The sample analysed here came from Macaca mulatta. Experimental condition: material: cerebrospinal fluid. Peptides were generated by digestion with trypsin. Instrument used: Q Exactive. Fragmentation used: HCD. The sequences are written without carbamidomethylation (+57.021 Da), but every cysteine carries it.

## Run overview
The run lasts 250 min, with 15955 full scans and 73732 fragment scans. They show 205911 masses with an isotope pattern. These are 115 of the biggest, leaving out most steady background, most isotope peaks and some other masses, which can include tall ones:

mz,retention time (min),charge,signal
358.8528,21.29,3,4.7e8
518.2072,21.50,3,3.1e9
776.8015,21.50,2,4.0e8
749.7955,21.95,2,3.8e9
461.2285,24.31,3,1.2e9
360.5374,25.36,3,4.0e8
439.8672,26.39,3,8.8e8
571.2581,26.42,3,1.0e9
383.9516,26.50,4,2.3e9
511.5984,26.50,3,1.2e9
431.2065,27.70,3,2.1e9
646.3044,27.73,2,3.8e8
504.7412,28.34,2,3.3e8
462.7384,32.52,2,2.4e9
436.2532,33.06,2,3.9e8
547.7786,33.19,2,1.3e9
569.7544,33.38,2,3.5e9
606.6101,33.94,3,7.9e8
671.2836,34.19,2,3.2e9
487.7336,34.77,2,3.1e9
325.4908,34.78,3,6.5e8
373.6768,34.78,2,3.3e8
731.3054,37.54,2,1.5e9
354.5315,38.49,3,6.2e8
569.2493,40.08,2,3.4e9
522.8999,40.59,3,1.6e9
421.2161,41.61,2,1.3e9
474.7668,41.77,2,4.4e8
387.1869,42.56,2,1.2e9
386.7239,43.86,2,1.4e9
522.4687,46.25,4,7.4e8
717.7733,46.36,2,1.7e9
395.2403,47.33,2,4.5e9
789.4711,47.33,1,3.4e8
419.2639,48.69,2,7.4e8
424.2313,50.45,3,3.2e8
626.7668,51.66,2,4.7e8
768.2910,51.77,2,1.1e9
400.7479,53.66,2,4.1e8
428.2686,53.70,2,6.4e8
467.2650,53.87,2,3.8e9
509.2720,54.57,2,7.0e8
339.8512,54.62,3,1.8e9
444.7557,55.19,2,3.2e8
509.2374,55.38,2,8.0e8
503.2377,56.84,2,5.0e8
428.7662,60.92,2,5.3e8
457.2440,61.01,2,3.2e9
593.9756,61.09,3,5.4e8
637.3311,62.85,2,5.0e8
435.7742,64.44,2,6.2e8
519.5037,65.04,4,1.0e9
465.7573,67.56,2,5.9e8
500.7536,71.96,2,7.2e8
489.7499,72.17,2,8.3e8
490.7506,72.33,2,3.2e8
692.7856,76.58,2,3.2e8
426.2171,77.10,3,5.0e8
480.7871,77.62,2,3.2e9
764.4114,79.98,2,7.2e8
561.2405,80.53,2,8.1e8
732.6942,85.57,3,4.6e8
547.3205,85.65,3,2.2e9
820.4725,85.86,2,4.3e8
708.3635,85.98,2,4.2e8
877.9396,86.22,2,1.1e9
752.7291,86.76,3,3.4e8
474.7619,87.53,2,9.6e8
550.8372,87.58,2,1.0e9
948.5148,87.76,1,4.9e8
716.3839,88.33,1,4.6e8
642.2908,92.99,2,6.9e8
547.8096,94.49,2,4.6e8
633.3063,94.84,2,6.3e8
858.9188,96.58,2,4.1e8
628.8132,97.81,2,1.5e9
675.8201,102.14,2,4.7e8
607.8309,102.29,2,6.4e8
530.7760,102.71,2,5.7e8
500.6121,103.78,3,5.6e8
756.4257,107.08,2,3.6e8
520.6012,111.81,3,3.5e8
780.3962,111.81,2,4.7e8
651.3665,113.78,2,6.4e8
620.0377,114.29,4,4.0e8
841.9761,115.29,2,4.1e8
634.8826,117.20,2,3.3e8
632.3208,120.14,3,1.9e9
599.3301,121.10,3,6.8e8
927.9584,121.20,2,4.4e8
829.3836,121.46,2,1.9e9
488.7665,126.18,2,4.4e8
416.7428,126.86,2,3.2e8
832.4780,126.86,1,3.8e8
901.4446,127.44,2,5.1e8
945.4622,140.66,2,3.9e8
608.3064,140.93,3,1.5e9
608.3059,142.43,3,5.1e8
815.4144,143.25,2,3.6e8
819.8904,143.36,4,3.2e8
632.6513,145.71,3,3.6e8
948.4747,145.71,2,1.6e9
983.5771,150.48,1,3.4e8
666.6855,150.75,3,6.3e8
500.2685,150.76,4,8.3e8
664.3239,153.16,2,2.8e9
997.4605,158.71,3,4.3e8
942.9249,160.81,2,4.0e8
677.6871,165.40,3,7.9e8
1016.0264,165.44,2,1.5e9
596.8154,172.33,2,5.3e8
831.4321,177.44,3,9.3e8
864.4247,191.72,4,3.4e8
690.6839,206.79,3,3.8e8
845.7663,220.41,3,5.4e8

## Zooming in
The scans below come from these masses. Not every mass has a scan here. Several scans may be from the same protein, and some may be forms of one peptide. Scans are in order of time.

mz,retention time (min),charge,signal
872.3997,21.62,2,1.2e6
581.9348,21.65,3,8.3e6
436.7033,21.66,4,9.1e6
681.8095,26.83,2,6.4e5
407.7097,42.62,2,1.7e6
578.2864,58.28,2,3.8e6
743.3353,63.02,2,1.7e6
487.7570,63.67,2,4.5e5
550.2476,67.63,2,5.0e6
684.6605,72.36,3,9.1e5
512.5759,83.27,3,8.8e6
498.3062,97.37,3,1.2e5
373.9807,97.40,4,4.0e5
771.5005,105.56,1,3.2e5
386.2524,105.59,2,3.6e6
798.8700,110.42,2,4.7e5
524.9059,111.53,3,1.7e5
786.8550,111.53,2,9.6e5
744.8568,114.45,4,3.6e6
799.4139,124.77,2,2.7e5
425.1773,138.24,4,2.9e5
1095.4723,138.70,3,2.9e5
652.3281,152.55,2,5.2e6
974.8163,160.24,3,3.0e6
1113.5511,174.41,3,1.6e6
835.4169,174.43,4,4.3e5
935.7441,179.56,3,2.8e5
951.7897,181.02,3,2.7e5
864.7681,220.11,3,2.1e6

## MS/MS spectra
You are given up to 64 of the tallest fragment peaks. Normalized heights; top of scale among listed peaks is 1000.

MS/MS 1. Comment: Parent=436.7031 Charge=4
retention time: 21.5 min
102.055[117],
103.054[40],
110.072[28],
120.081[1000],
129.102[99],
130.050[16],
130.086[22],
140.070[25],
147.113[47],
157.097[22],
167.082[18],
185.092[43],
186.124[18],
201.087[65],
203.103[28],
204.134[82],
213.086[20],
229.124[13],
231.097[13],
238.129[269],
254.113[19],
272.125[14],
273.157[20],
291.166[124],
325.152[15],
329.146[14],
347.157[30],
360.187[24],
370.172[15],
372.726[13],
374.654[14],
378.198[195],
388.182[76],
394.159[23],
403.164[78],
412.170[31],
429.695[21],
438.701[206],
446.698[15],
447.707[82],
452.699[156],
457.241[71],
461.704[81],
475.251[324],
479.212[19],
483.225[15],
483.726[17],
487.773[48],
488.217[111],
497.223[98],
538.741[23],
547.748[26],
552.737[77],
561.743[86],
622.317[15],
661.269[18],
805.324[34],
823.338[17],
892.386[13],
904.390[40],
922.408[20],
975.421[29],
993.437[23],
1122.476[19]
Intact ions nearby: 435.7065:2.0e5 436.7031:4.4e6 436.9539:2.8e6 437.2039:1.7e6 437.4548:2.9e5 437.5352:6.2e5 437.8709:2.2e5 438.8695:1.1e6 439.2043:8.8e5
Peak annotations:
- y1, 147.113
- y2, 204.134
- y3, 291.166
- y4, 378.198
- y5, 475.251
- y5++, 238.129
- y6, 622.317
- b2, 231.097
- b8, 823.338
- b8++, 412.170
- b9, 922.408
- b9++, 461.704
- b10, 993.437
- b10++, 497.223
- b11, 1122.476
- b11++, 561.743
- y1-H2O, 129.102
- y1-NH3, 130.086
- y2-H2O, 186.124
- y3-H2O, 273.157
- y4-H2O, 360.187
- y5-H2O, 457.241
- y5-H2O++, 229.124
- b2-H2O, 213.086
- b6-H2O, 661.269
- b7-H2O++, 374.654
- b8-H2O, 805.324
- b8-H2O++, 403.164
- b9-H2O, 904.390
- b9-H2O++, 452.699
- b10-H2O, 975.421
- b10-H2O++, 488.217
- b11-H2O++, 552.737
- a1, 102.055
- a2, 203.103
- GV internal, 157.097
- PS-H2O internal, 167.082
- PS internal, 185.092
- AE internal, 201.087
- PSS-H2O internal, 254.113
- PSS internal, 272.125
- PSSG internal, 329.146
- imm(H), 110.072
- imm(F), 120.081
Top hit: ETSSHHSGVAEFPSSGK
Probability: 99%
From: Fibrinogen alpha chain (FGA, F6UZ60)

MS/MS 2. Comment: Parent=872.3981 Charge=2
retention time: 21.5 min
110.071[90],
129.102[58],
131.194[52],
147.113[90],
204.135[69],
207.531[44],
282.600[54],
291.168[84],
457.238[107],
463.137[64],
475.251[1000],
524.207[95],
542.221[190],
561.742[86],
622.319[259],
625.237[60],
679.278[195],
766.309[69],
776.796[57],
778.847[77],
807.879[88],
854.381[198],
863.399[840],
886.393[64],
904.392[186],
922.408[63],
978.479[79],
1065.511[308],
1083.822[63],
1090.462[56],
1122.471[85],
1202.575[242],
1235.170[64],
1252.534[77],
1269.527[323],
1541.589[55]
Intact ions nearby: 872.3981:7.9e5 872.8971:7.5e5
The same neutral mass as scan 1, in a different charge state and at about the same time. Recurring here: that scan's b9, b11, b11++, y1, y2, y3, y5 and y6.
Peak annotations:
- y1, 147.113
- y2, 204.135
- y3, 291.168
- y5, 475.251
- y6, 622.319
- y10, 978.479
- y11, 1065.511
- y12, 1202.575
- y16++, 807.879
- b5, 542.221
- b6, 679.278
- b7, 766.309
- b9, 922.408
- b11, 1122.471
- b11++, 561.742
- b12, 1269.527
- y1-H2O, 129.102
- y5-H2O, 457.238
- b5-H2O, 524.207
- b9-H2O, 904.392
- parent-H2O++, 863.399
- imm(H), 110.071
Top hit: ETSSHHSGVAEFPSSGK
Probability: 99%
From: Fibrinogen alpha chain (FGA, F6UZ60)

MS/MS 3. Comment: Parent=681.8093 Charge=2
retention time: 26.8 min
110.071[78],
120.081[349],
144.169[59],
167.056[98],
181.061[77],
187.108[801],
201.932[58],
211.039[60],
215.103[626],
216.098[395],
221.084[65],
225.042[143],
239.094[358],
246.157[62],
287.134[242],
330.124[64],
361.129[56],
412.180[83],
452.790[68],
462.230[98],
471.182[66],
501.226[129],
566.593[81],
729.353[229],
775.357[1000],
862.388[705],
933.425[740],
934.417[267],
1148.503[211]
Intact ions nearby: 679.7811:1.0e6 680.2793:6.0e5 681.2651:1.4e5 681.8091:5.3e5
Peak annotations:
- y2, 246.157
- y4, 462.230
- y7, 775.357
- y8, 862.388
- y9, 933.425
- y11, 1148.503
- b2, 215.103
- b5, 501.226
- b4-H2O, 412.180
- a2, 187.108
- SQ internal, 216.098
- SQA internal, 287.134
Top hit: DVSQASPSESEAR
Probability: 99%
From: Leukocyte associated immunoglobulin like receptor 1 (LOC695533, A0A5F8A0L8)

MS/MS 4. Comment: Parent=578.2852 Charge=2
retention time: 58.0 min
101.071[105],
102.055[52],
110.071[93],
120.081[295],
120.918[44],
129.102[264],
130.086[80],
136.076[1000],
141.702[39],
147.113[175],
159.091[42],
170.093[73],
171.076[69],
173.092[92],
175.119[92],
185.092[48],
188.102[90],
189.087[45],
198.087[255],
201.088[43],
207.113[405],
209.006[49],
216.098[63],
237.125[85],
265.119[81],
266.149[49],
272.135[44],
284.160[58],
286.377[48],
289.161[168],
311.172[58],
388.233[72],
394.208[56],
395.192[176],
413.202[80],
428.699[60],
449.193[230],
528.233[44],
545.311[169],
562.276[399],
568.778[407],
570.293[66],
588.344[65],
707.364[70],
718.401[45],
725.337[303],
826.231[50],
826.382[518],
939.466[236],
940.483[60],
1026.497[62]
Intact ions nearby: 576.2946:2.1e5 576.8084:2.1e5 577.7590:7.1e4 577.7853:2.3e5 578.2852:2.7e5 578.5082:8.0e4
Peak annotations:
- y1, 175.119
- y2, 289.161
- y3, 449.193
- y4, 562.276
- y5, 725.337
- y6, 826.382
- y7, 939.466
- y8, 1026.497
- b2, 216.098
- y2-NH3, 272.135
- b2-H2O, 198.087
- b3-H2O, 311.172
- b4-NH3, 413.202
- a1, 101.071
- a2, 188.102
- parent-H2O++, 568.778
- TY-CO internal, 237.125
- TY internal, 265.119
- imm(Y), 136.076
Top hit: QSITYLCNR via the M+1 peak
Probability: 99%
From: Complement decay-accelerating factor (CD55, A0A1D5QPW5)

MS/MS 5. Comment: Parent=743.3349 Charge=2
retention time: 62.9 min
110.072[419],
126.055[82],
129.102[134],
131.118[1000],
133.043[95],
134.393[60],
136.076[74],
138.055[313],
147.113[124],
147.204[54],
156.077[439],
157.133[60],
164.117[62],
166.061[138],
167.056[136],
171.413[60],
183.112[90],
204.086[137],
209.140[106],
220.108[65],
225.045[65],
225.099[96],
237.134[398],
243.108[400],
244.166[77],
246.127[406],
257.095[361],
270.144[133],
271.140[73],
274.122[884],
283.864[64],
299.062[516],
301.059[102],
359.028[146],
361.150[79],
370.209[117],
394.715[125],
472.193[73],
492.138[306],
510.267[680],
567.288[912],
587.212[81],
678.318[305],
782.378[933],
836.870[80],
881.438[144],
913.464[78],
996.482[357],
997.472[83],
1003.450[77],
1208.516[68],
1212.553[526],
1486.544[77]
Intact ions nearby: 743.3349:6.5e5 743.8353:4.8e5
Peak annotations:
- y1, 156.077
- y2, 243.108
- y5, 510.267
- y6, 567.288
- y8, 782.378
- y9, 881.438
- y10, 996.482
- y12, 1212.553
- b2, 274.122
- b3, 361.150
- y2-H2O, 225.099
- y7-NH3, 678.318
- b5-H2O, 587.212
- a2, 246.127
- CSED internal, 492.138
- imm(H), 110.072
- imm(C(cam)), 133.043
Top hit: LCSEDVSQGPGLSH
Probability: 99%
From: Neurexin-3 (NRXN3, F6SYF6)

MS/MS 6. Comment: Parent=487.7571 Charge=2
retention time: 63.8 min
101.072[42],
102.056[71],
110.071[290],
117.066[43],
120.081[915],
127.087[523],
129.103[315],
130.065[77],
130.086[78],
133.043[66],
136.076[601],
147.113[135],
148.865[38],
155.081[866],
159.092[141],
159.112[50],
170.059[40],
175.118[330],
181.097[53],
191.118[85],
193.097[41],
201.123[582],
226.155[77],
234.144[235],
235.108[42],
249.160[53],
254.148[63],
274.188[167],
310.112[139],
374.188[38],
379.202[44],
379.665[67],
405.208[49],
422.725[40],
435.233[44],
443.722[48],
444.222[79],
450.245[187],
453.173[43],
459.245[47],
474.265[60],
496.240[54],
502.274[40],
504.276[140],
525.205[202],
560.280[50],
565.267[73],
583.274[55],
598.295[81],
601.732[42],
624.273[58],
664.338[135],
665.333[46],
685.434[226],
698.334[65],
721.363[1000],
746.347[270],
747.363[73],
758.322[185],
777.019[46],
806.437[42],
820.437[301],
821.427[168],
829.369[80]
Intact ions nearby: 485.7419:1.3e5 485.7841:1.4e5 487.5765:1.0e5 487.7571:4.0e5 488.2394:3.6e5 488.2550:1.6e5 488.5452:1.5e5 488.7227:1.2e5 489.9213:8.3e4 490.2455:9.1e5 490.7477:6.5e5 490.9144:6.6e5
Peak annotations:
- y1, 175.118
- y3, 450.245
- y4, 565.267
- y5, 664.338
- y6, 721.363
- y7, 820.437
- y8++, 459.245
- b2, 155.081
- b3, 254.148
- a2, 127.087
- a3, 226.155
- imm(Q), 101.072
- imm(F), 120.081
Top hit: GPVGVDQFR
Probability: 99%
From: Leukocyte associated immunoglobulin like receptor 1 (LOC695533, A0A5F8A0L8)

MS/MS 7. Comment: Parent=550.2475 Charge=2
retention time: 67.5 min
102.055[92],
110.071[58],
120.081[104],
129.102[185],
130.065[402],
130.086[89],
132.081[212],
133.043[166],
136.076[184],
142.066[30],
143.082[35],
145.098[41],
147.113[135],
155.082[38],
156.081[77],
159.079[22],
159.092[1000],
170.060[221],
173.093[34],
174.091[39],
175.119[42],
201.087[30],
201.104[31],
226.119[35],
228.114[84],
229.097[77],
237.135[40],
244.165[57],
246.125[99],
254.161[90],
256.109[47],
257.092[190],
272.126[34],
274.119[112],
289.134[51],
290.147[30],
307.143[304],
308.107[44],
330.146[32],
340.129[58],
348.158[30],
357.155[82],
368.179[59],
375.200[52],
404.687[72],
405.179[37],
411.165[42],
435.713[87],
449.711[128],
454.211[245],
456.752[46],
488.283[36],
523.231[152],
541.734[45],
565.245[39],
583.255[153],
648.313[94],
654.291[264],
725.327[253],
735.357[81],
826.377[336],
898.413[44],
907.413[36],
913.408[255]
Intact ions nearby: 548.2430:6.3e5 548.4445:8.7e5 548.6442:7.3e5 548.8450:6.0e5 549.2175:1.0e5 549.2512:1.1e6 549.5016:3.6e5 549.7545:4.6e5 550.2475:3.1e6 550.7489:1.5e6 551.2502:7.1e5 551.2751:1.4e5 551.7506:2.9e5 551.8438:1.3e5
Peak annotations:
- y1, 147.113
- y2, 307.143
- y3, 454.211
- y4, 583.255
- y5, 654.291
- y6, 725.327
- y7, 826.377
- y8, 913.408
- b2, 274.119
- y1-H2O, 129.102
- y1-NH3, 130.086
- y2-H2O, 289.134
- y4-H2O, 565.245
- y7-H2O++, 404.687
- y7-NH3++, 405.179
- b2-H2O, 256.109
- b3-H2O, 357.155
- a2, 246.125
- parent-NH3++, 541.734
- AA internal, 143.082
- TA-CO internal, 145.098
- TA-H2O internal, 155.082
- TA internal, 173.093
- AE internal, 201.087
- AAE internal, 272.126
- FC internal, 308.107
- AEF-H2O internal, 330.146
- AEF internal, 348.158
- imm(E), 102.055
- imm(F), 120.081
- imm(C(cam)), 133.043
- imm(W), 159.092
Top hit: WSTAAEFCK
Probability: 99%
From: Complement decay-accelerating factor (CD55, A0A1D5QPW5)

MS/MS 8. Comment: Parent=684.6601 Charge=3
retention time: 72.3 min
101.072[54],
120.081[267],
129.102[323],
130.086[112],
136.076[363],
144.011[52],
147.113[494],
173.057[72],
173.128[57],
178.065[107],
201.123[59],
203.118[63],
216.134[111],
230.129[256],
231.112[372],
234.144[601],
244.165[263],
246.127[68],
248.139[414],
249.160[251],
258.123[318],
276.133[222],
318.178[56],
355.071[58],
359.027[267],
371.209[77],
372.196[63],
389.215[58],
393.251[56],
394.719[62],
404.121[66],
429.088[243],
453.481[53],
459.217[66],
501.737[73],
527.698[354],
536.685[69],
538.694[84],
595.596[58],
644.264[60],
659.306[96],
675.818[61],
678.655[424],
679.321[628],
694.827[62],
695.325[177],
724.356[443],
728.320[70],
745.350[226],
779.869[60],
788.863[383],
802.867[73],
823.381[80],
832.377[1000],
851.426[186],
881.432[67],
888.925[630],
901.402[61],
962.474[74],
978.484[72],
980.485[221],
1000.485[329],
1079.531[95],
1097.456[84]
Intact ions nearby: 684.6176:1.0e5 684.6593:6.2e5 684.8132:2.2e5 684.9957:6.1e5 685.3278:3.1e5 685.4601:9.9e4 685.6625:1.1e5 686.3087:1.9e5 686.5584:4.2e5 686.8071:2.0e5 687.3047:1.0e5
Peak annotations:
- y1, 147.113
- y2, 234.144
- y11++, 659.306
- y12++, 694.827
- y13++, 745.350
- y14++, 788.863
- y15++, 832.377
- y16++, 888.925
- b2, 276.133
- b3, 389.215
- y1-H2O, 129.102
- y1-NH3, 130.086
- y2-H2O, 216.134
- y14-H2O++, 779.869
- y15-H2O++, 823.381
- b2-H2O, 258.123
- b3-H2O, 371.209
- b3-NH3, 372.196
- b4-NH3, 459.217
- b16-NH3++, 901.402
- a1, 101.072
- a2, 248.139
- parent-H2O+++, 678.655
- IS-CO internal, 173.128
- IS internal, 201.123
- imm(F), 120.081
- imm(Y), 136.076
Top hit: QFISSTAYNREGSTFESK
Probability: 99%
From: Fibrinogen alpha chain (FGA, F6UZ60)

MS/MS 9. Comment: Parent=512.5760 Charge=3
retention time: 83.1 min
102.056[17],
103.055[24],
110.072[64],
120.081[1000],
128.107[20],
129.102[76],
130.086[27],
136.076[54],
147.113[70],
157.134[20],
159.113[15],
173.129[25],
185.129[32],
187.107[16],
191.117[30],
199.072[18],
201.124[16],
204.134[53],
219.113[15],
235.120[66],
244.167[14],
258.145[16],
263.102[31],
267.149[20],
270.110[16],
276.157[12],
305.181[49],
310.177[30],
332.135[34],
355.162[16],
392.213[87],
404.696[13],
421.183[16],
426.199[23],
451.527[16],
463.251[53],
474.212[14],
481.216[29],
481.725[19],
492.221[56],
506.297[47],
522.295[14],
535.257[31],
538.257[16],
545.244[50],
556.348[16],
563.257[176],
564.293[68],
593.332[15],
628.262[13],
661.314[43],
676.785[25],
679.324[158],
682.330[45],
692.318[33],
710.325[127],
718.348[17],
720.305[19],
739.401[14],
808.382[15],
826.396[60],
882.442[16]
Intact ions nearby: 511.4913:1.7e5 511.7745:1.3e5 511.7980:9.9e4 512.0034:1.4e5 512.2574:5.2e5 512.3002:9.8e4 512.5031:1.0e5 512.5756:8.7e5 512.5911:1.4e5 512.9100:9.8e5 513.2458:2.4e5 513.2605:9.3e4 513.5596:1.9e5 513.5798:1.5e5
Peak annotations:
- y1, 147.113
- y2, 204.134
- y3, 305.181
- y4, 392.213
- y5, 463.251
- y6, 564.293
- y7, 679.324
- y8, 826.396
- b2, 235.120
- b4, 421.183
- b5, 492.221
- b6, 563.257
- b7, 710.325
- y1-H2O, 129.102
- y1-NH3, 130.086
- y2-NH3, 187.107
- y7-H2O, 661.314
- y8-H2O, 808.382
- y8-H2O++, 404.696
- b3-H2O, 332.135
- b5-H2O, 474.212
- b6-H2O, 545.244
- b7-H2O, 692.318
- a7, 682.330
- AF-CO internal, 191.117
- AF internal, 219.113
- FD internal, 263.102
- PDAA internal, 355.162
- PDAAA internal, 426.199
- imm(H), 110.072
- imm(F), 120.081
Top hit: HPDAAAFFDTASTGK
Probability: 99%
From: Fibrinogen alpha chain (FGA, F6UZ60)

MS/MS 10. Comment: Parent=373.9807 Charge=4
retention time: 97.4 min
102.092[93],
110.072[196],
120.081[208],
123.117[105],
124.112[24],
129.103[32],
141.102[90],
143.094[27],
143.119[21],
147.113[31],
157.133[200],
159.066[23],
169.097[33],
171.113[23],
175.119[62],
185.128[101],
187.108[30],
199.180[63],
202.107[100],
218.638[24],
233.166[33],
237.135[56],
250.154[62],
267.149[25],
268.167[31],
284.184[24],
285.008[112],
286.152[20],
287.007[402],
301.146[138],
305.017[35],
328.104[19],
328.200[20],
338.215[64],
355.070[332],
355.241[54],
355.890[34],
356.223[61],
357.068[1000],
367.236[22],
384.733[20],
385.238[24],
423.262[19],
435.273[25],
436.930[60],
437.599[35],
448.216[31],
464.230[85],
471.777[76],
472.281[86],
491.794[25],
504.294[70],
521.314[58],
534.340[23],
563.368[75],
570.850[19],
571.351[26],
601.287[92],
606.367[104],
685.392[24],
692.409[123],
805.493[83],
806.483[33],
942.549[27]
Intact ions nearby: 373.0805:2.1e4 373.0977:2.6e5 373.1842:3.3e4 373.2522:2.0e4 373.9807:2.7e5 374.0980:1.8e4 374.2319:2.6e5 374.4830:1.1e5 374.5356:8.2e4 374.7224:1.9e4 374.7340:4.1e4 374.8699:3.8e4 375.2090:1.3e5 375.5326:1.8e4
Peak annotations:
- y1, 147.113
- y4, 563.368
- y5, 692.409
- y6, 805.493
- y7, 942.549
- y7++, 471.777
- y8++, 521.314
- y9++, 570.850
- y10++, 606.367
- y11+++, 436.930
- b2, 185.128
- y1-H2O, 129.103
- a2, 157.133
- PAV internal, 268.167
- PAVV internal, 367.236
- PAVVH internal, 504.294
- imm(H), 110.072
- imm(F), 120.081
- y7++ M+1, 472.281
- y9++ M+1, 571.351
Top hit: IAPAVVHIELFRK
Probability: 99%
From: Serine protease HTRA1 (HTRA1, H9FX91)

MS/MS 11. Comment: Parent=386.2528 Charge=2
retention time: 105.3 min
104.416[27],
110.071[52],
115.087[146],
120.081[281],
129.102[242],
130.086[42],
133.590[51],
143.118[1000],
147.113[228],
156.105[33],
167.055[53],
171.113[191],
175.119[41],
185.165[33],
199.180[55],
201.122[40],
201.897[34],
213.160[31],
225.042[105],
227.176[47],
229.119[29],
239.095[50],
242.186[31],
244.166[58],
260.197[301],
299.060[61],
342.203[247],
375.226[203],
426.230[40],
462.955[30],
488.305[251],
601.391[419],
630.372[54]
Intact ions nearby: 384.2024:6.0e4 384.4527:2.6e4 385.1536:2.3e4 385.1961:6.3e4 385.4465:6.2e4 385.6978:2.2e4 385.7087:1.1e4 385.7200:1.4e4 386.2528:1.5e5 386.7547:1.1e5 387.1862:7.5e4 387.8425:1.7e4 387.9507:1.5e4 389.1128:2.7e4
Peak annotations:
- y1, 147.113
- y2, 260.197
- y3, 375.226
- y4, 488.305
- y5, 601.391
- b2, 171.113
- y1-H2O, 129.102
- y1-NH3, 130.086
- y2-H2O, 242.186
- a2, 143.118
- LI-CO internal, 199.180
- LD-CO internal, 201.122
- LI internal, 227.176
- LD internal, 229.119
- ILD internal, 342.203
Top hit: GLILDLK
Probability: 90%
From: Neurexin-3 (NRXN3, F6SYF6)

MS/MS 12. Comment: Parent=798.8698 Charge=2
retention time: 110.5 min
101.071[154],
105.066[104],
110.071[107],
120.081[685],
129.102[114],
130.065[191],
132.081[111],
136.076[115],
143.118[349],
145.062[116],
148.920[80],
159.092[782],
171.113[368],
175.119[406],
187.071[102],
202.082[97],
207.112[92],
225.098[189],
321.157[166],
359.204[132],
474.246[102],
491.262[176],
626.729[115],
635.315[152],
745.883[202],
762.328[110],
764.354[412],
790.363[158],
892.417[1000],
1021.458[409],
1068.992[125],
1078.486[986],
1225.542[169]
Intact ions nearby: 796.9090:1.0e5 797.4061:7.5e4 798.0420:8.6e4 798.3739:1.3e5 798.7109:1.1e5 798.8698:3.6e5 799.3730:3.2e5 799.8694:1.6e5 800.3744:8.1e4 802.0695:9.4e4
Peak annotations:
- y1, 175.119
- y5, 635.315
- y6, 764.354
- y8, 892.417
- y9, 1021.458
- y10, 1078.486
- y11, 1225.542
- b2, 171.113
- b9, 762.328
- a2, 143.118
- parent-NH3++, 790.363
- GE internal, 187.071
- SGG internal, 202.082
- imm(F), 120.081
Top hit: GLSGGFGEGAESELMR
Probability: 99%
From: Proenkephalin-B (PDYN, F6R267)

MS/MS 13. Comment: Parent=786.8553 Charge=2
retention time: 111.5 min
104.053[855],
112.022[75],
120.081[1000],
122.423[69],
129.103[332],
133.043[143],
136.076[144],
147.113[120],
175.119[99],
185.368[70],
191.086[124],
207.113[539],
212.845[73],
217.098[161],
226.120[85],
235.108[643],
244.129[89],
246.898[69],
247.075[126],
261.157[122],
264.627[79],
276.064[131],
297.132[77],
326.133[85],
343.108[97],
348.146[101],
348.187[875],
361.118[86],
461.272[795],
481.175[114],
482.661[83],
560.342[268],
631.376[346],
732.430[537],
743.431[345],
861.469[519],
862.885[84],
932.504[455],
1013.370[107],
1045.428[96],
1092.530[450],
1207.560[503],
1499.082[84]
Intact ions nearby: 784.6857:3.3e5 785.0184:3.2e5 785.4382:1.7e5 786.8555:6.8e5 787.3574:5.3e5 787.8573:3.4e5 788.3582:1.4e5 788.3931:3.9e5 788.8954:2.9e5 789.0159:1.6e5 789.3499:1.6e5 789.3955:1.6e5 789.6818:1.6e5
Peak annotations:
- y1, 147.113
- y2, 261.157
- y3, 348.187
- y4, 461.272
- y5, 560.342
- y6, 631.376
- y7, 732.430
- y8, 861.469
- y9, 932.504
- y10, 1092.530
- y11, 1207.560
- b2, 235.108
- b4, 481.175
- b9, 1013.370
- y1-H2O, 129.103
- y2-NH3, 244.129
- b2-H2O, 217.098
- a2, 207.113
- MD internal, 247.075
- DC internal, 276.064
- CAE-H2O internal, 343.108
- CAE internal, 361.118
- imm(M), 104.053
- imm(F), 120.081
- imm(C(cam)), 133.043
Top hit: FSMDCAETAVLSNK
Probability: 99%
From: Neurexin-3 (NRXN3, F6SYF6)

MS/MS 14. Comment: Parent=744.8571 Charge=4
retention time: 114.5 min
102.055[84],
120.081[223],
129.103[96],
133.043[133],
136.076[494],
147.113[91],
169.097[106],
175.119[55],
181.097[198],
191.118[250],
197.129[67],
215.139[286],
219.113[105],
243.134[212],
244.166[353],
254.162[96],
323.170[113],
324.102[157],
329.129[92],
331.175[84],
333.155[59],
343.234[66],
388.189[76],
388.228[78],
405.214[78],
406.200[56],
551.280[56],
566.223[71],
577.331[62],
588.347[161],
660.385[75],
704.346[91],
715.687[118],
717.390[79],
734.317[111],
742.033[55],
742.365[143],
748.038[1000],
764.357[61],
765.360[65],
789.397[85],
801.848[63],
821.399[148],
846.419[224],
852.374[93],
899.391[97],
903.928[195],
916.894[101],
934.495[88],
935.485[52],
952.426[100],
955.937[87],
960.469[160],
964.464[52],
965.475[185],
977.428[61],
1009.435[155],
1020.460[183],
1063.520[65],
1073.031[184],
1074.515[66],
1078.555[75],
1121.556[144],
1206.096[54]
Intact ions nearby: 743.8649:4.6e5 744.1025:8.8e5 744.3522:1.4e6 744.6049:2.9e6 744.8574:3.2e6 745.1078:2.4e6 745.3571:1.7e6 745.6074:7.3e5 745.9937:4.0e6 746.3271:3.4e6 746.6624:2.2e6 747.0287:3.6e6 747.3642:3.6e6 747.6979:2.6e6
Peak annotations:
- y1, 175.119
- y11++, 704.346
- y13++, 789.397
- y14++, 846.419
- y15++, 903.928
- y16++, 960.469
- y18++, 1073.031
- y18+++, 715.687
- y19++, 1121.556
- y19+++, 748.038
- b2, 243.134
- b3, 406.200
- b4, 566.223
- b6, 734.317
- b3-H2O, 388.189
- a1, 102.055
- a2, 215.139
- PA internal, 169.097
- PPQ internal, 323.170
- YC internal, 324.102
- CPA internal, 329.129
- PPQID internal, 551.280
- imm(C(cam)), 133.043
- imm(Y), 136.076
Top hit: EIYCPAPPQIDNGIIQGEREHYGYR via the M+1 peak
Probability: 90%
From: Complement decay-accelerating factor (CD55, A0A1D5QPW5)

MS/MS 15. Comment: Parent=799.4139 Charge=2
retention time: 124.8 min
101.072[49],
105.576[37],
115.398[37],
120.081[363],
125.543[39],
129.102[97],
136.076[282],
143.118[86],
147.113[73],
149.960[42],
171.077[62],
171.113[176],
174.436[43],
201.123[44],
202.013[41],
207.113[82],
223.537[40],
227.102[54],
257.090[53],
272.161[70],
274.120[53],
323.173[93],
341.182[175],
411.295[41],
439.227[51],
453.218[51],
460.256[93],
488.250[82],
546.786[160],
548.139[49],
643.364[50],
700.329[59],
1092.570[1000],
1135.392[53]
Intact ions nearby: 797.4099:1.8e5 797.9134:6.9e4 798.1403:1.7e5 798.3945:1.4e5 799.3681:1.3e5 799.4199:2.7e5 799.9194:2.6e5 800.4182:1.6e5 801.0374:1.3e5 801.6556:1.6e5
Peak annotations:
- y3, 439.227
- y9, 1092.570
- y9++, 546.786
- b2, 171.113
- b3, 272.161
- b4-H2O, 341.182
- b5-H2O, 488.250
- a2, 143.118
- TV internal, 201.123
- PE internal, 227.102
- imm(F), 120.081
- imm(Y), 136.076
Top hit: GLTSFPENTVITYR
Probability: 90%
From: Complement decay-accelerating factor (CD55, A0A1D5QPW5)

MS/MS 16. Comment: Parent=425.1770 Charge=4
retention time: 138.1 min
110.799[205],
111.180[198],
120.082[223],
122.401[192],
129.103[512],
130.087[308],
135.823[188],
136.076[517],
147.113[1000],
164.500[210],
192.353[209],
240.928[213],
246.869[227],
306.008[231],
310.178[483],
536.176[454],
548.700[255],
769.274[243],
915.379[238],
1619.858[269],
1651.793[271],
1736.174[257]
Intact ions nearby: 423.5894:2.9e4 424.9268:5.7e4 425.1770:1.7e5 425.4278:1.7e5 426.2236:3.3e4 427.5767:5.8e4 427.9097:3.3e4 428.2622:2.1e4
Peak annotations: -
Top hit: unassigned

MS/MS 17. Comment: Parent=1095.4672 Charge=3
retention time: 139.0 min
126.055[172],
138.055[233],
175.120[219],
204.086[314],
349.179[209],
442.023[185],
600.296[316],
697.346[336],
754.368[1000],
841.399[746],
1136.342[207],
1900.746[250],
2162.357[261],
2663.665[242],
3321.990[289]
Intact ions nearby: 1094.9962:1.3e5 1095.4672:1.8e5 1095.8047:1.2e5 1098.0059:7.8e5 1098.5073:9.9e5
Peak annotations:
- y1, 175.120
- y5, 600.296
- y6, 697.346
- y6++, 349.179
- y7, 754.368
- y8, 841.399
Top hit: GFTMIGEHSIYCTVN(deam)DDEGEWSGPPPACR via the M+1 peak
Probability: 30%
Competing matches: GFTMIGEHSIYCTVNDDEGEWSGPPPACR via the M+2 peak, 30%; another sequence or form, 40%
From: Complement decay-accelerating factor (CD55, A0A1D5QPW5), if the peptide is right

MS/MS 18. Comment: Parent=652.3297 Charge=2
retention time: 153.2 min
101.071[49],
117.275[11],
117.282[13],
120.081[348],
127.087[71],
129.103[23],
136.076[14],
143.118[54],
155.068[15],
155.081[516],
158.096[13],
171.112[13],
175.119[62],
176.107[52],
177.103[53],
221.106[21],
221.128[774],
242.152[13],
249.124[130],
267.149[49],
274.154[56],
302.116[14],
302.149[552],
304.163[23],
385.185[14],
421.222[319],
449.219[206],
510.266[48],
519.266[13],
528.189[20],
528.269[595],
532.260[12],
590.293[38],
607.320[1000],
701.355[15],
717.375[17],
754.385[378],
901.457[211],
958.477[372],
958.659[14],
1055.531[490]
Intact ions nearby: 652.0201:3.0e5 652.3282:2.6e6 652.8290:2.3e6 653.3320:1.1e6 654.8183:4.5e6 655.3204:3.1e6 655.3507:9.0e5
Peak annotations:
- y1, 175.119
- y4, 510.266
- y5, 607.320
- y5++, 304.163
- y6, 754.385
- y7, 901.457
- y8, 958.477
- y9, 1055.531
- y9++, 528.269
- b2, 249.124
- y5-NH3, 590.293
- y9-H2O++, 519.266
- b4-H2O, 385.185
- b5-H2O, 532.260
- a2, 221.128
- PG-CO internal, 127.087
- PG internal, 155.081
- FPG internal, 302.149
- FPGF internal, 449.219
- imm(F), 120.081
Top hit: TFPGFFPSTFR
Probability: 99%
From: Fibrinogen alpha chain (FGA, F6UZ60)

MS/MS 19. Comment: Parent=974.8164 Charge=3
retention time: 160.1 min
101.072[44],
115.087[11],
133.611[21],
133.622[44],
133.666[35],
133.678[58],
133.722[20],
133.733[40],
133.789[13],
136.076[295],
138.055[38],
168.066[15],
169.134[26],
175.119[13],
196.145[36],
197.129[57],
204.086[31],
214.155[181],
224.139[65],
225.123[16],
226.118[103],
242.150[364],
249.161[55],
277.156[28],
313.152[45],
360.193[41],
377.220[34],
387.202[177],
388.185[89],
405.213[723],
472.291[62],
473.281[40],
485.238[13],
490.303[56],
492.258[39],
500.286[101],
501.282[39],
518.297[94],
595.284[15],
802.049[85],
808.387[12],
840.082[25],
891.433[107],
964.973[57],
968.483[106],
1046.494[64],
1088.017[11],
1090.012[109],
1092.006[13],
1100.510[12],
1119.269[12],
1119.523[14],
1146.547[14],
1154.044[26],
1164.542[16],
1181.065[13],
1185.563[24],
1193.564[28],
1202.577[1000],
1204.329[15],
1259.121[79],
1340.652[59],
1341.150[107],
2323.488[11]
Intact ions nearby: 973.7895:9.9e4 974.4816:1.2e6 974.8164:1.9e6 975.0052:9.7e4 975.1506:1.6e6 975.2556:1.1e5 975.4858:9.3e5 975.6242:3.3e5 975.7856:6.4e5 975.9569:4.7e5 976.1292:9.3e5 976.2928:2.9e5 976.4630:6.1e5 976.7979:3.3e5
Peak annotations:
- y1, 175.119
- y4, 492.258
- y6, 808.387
- y8, 1100.510
- y15++, 891.433
- y16++, 964.973
- y17++, 1046.494
- y18++, 1090.012
- y19++, 1154.044
- y20++, 1202.577
- y21++, 1259.121
- y22++, 1340.652
- b2, 242.150
- b3, 405.213
- b4, 518.297
- y20-H2O++, 1193.564
- b2-H2O, 224.139
- b2-NH3, 225.123
- b3-H2O, 387.202
- b3-NH3, 388.185
- b4-H2O, 500.286
- a1, 101.072
- a2, 214.155
- a3, 377.220
- a4, 490.303
- parent-H2O+++, 968.483
- PV-CO internal, 169.134
- PV internal, 197.129
- PQ internal, 226.118
- LY-CO internal, 249.161
- LY internal, 277.156
- PQS internal, 313.152
- imm(Y), 136.076
- y22++ M+1, 1341.150
Top hit: QLYIPQSYFPVGTVVEYECRPGYR via the M+1 peak
Probability: 99%
From: Complement decay-accelerating factor (CD55, A0A1D5QPW5)

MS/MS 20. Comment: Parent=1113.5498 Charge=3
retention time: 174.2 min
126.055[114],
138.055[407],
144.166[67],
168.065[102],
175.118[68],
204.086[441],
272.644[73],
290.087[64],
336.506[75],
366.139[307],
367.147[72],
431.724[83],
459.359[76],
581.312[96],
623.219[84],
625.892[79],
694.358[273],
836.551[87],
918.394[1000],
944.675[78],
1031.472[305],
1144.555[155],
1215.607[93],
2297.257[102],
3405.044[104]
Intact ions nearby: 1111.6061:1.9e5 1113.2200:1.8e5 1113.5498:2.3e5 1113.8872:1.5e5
Peak annotations:
- y1, 175.118
- y7, 918.394
- y8, 1031.472
- y9, 1144.555
- b11++, 581.312
Top hit: TQDGPKPINPLICSLQCQAALLPSDEWER via the M+2 peak
Probability: 55%
Competing matches: another sequence or form, 45%
From: Proenkephalin-B (PDYN, F6R267), if the peptide is right

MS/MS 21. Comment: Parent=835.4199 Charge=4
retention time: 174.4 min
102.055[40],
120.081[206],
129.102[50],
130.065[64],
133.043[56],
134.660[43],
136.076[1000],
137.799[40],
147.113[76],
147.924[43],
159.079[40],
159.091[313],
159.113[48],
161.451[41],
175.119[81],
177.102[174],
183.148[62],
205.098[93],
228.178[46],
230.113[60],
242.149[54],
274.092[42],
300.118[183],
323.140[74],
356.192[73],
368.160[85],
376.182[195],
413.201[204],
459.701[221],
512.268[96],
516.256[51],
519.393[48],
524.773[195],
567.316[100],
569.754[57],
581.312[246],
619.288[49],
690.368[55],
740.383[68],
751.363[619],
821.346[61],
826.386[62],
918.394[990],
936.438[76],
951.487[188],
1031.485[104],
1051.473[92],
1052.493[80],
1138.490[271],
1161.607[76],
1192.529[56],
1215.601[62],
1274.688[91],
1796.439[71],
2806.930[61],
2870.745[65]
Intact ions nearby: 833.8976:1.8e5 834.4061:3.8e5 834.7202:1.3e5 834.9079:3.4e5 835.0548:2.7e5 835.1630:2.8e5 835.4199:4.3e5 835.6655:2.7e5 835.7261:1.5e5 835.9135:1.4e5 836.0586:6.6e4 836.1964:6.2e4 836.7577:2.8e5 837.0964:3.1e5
Peak annotations:
- y1, 175.119
- y4, 619.288
- y6, 821.346
- y7, 918.394
- y7++, 459.701
- y8, 1031.485
- y10, 1215.601
- b2, 230.113
- b9, 951.487
- b10++, 524.773
- b11, 1161.607
- b11++, 581.312
- b12, 1274.688
- b10-NH3++, 516.256
- PSD internal, 300.118
- LPSD internal, 413.201
- imm(E), 102.055
- imm(C(cam)), 133.043
- imm(W), 159.091
Top hit: TQDGPKPINPLICSLQCQAALLPSDEWER via the M+2 peak
Probability: 90%
From: Proenkephalin-B (PDYN, F6R267)

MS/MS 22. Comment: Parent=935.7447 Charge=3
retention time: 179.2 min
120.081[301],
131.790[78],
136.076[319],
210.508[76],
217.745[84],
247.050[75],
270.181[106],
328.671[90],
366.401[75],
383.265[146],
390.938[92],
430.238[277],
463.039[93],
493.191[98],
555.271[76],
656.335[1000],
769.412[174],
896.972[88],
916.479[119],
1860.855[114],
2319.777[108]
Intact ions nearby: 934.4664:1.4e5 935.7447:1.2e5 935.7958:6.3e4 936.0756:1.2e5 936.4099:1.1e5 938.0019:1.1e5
Peak annotations:
- y4, 430.238
- y6, 656.335
- y6++, 328.671
- y7, 769.412
- y8, 916.479
- b4, 493.191
- imm(F), 120.081
- imm(Y), 136.076
Top hit: TDFEVDSDDLGGEYSCVFLPEPTGR
Probability: 60%
Competing matches: another sequence or form, 40%
From: Basigin (BSG, A0A5F8AUS2), if the peptide is right

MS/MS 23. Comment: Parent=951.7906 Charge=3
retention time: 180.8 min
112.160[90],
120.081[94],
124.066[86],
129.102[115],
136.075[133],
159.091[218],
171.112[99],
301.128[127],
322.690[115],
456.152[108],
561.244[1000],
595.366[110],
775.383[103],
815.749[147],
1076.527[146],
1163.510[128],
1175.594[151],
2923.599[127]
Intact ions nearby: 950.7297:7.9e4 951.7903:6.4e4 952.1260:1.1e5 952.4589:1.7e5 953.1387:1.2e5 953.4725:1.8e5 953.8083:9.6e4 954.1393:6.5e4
Peak annotations:
- y4, 561.244
- y6, 775.383
- y9, 1163.510
- b10, 1076.527
- b11, 1175.594
- imm(F), 120.081
- imm(W), 159.091
Top hit: LFGPTSSLCLVSGSGVQWSDTLPECR
Probability: 60%
Competing matches: another sequence or form, 40%
From: Complement decay-accelerating factor (CD55, A0A1D5QPW5), if the peptide is right

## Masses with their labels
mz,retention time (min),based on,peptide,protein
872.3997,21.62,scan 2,ETSSHHSGVAEFPSSGK,FGA
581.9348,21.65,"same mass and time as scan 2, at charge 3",ETSSHHSGVAEFPSSGK,FGA
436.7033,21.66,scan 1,ETSSHHSGVAEFPSSGK,FGA
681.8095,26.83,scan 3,DVSQASPSESEAR,Leukocyte associated immunoglobulin like receptor 1 (A0A5F8A0L8)
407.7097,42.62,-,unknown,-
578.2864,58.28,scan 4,QSITYLCNR via the M+1 peak,CD55
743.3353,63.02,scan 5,LCSEDVSQGPGLSH,NRXN3
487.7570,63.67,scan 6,GPVGVDQFR,Leukocyte associated immunoglobulin like receptor 1 (A0A5F8A0L8)
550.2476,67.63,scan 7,WSTAAEFCK,CD55
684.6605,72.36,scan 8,QFISSTAYNREGSTFESK,FGA
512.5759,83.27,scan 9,HPDAAAFFDTASTGK,FGA
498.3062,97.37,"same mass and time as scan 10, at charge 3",IAPAVVHIELFRK,HTRA1
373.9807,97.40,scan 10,IAPAVVHIELFRK,HTRA1
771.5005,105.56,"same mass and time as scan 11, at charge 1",GLILDLK,NRXN3
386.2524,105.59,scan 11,GLILDLK,NRXN3
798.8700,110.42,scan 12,GLSGGFGEGAESELMR,PDYN
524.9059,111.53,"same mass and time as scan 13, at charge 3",FSMDCAETAVLSNK,NRXN3
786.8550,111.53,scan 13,FSMDCAETAVLSNK,NRXN3
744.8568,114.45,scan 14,EIYCPAPPQIDNGIIQGEREHYGYR via the M+1 peak,CD55
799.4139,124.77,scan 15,GLTSFPENTVITYR,CD55
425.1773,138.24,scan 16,unknown,-
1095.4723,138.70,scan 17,GFTMIGEHSIYCTVN(deam)DDEGEWSGPPPACR via the M+1 peak (only a guess),"CD55, if the peptide is right"
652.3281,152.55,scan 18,TFPGFFPSTFR,FGA
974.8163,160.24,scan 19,QLYIPQSYFPVGTVVEYECRPGYR via the M+1 peak,CD55
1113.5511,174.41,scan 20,TQDGPKPINPLICSLQCQAALLPSDEWER via the M+2 peak (uncertain),"PDYN, if the peptide is right"
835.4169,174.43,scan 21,TQDGPKPINPLICSLQCQAALLPSDEWER via the M+2 peak,PDYN
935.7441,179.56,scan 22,TDFEVDSDDLGGEYSCVFLPEPTGR (uncertain),"BSG, if the peptide is right"
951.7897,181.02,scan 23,LFGPTSSLCLVSGSGVQWSDTLPECR (uncertain),"CD55, if the peptide is right"
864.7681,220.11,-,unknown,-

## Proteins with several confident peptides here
- Scans 1, 2, 8, 9 and 18: 4 peptides of Fibrinogen alpha chain (FGA, F6UZ60). These scans cover residues 575-600, 621-637 and 644-661 of its 928 residues.
- Scans 3 and 6: 2 peptides of Leukocyte associated immunoglobulin like receptor 1 (LOC695533, A0A5F8A0L8). These scans cover residues 67-75 and 89-101 of its 307 residues.
- Scans 4, 7, 14, 15 and 19: 5 peptides of Complement decay-accelerating factor (CD55, A0A1D5QPW5). These scans cover residues 46-59, 106-129, 146-154 and 217-250 of its 566 residues. Scans 17 and 23 may belong here too.
- Scans 5, 11 and 13: 3 peptides of Neurexin-3 (NRXN3, F6SYF6). These scans cover residues 89-102, 174-180 and 233-246 of its 1571 residues.
- Scans 12 and 21: 2 peptides of Proenkephalin-B (PDYN, F6R267). These scans cover residues 33-61 and 131-146 of its 253 residues. Scan 20 may belong here too.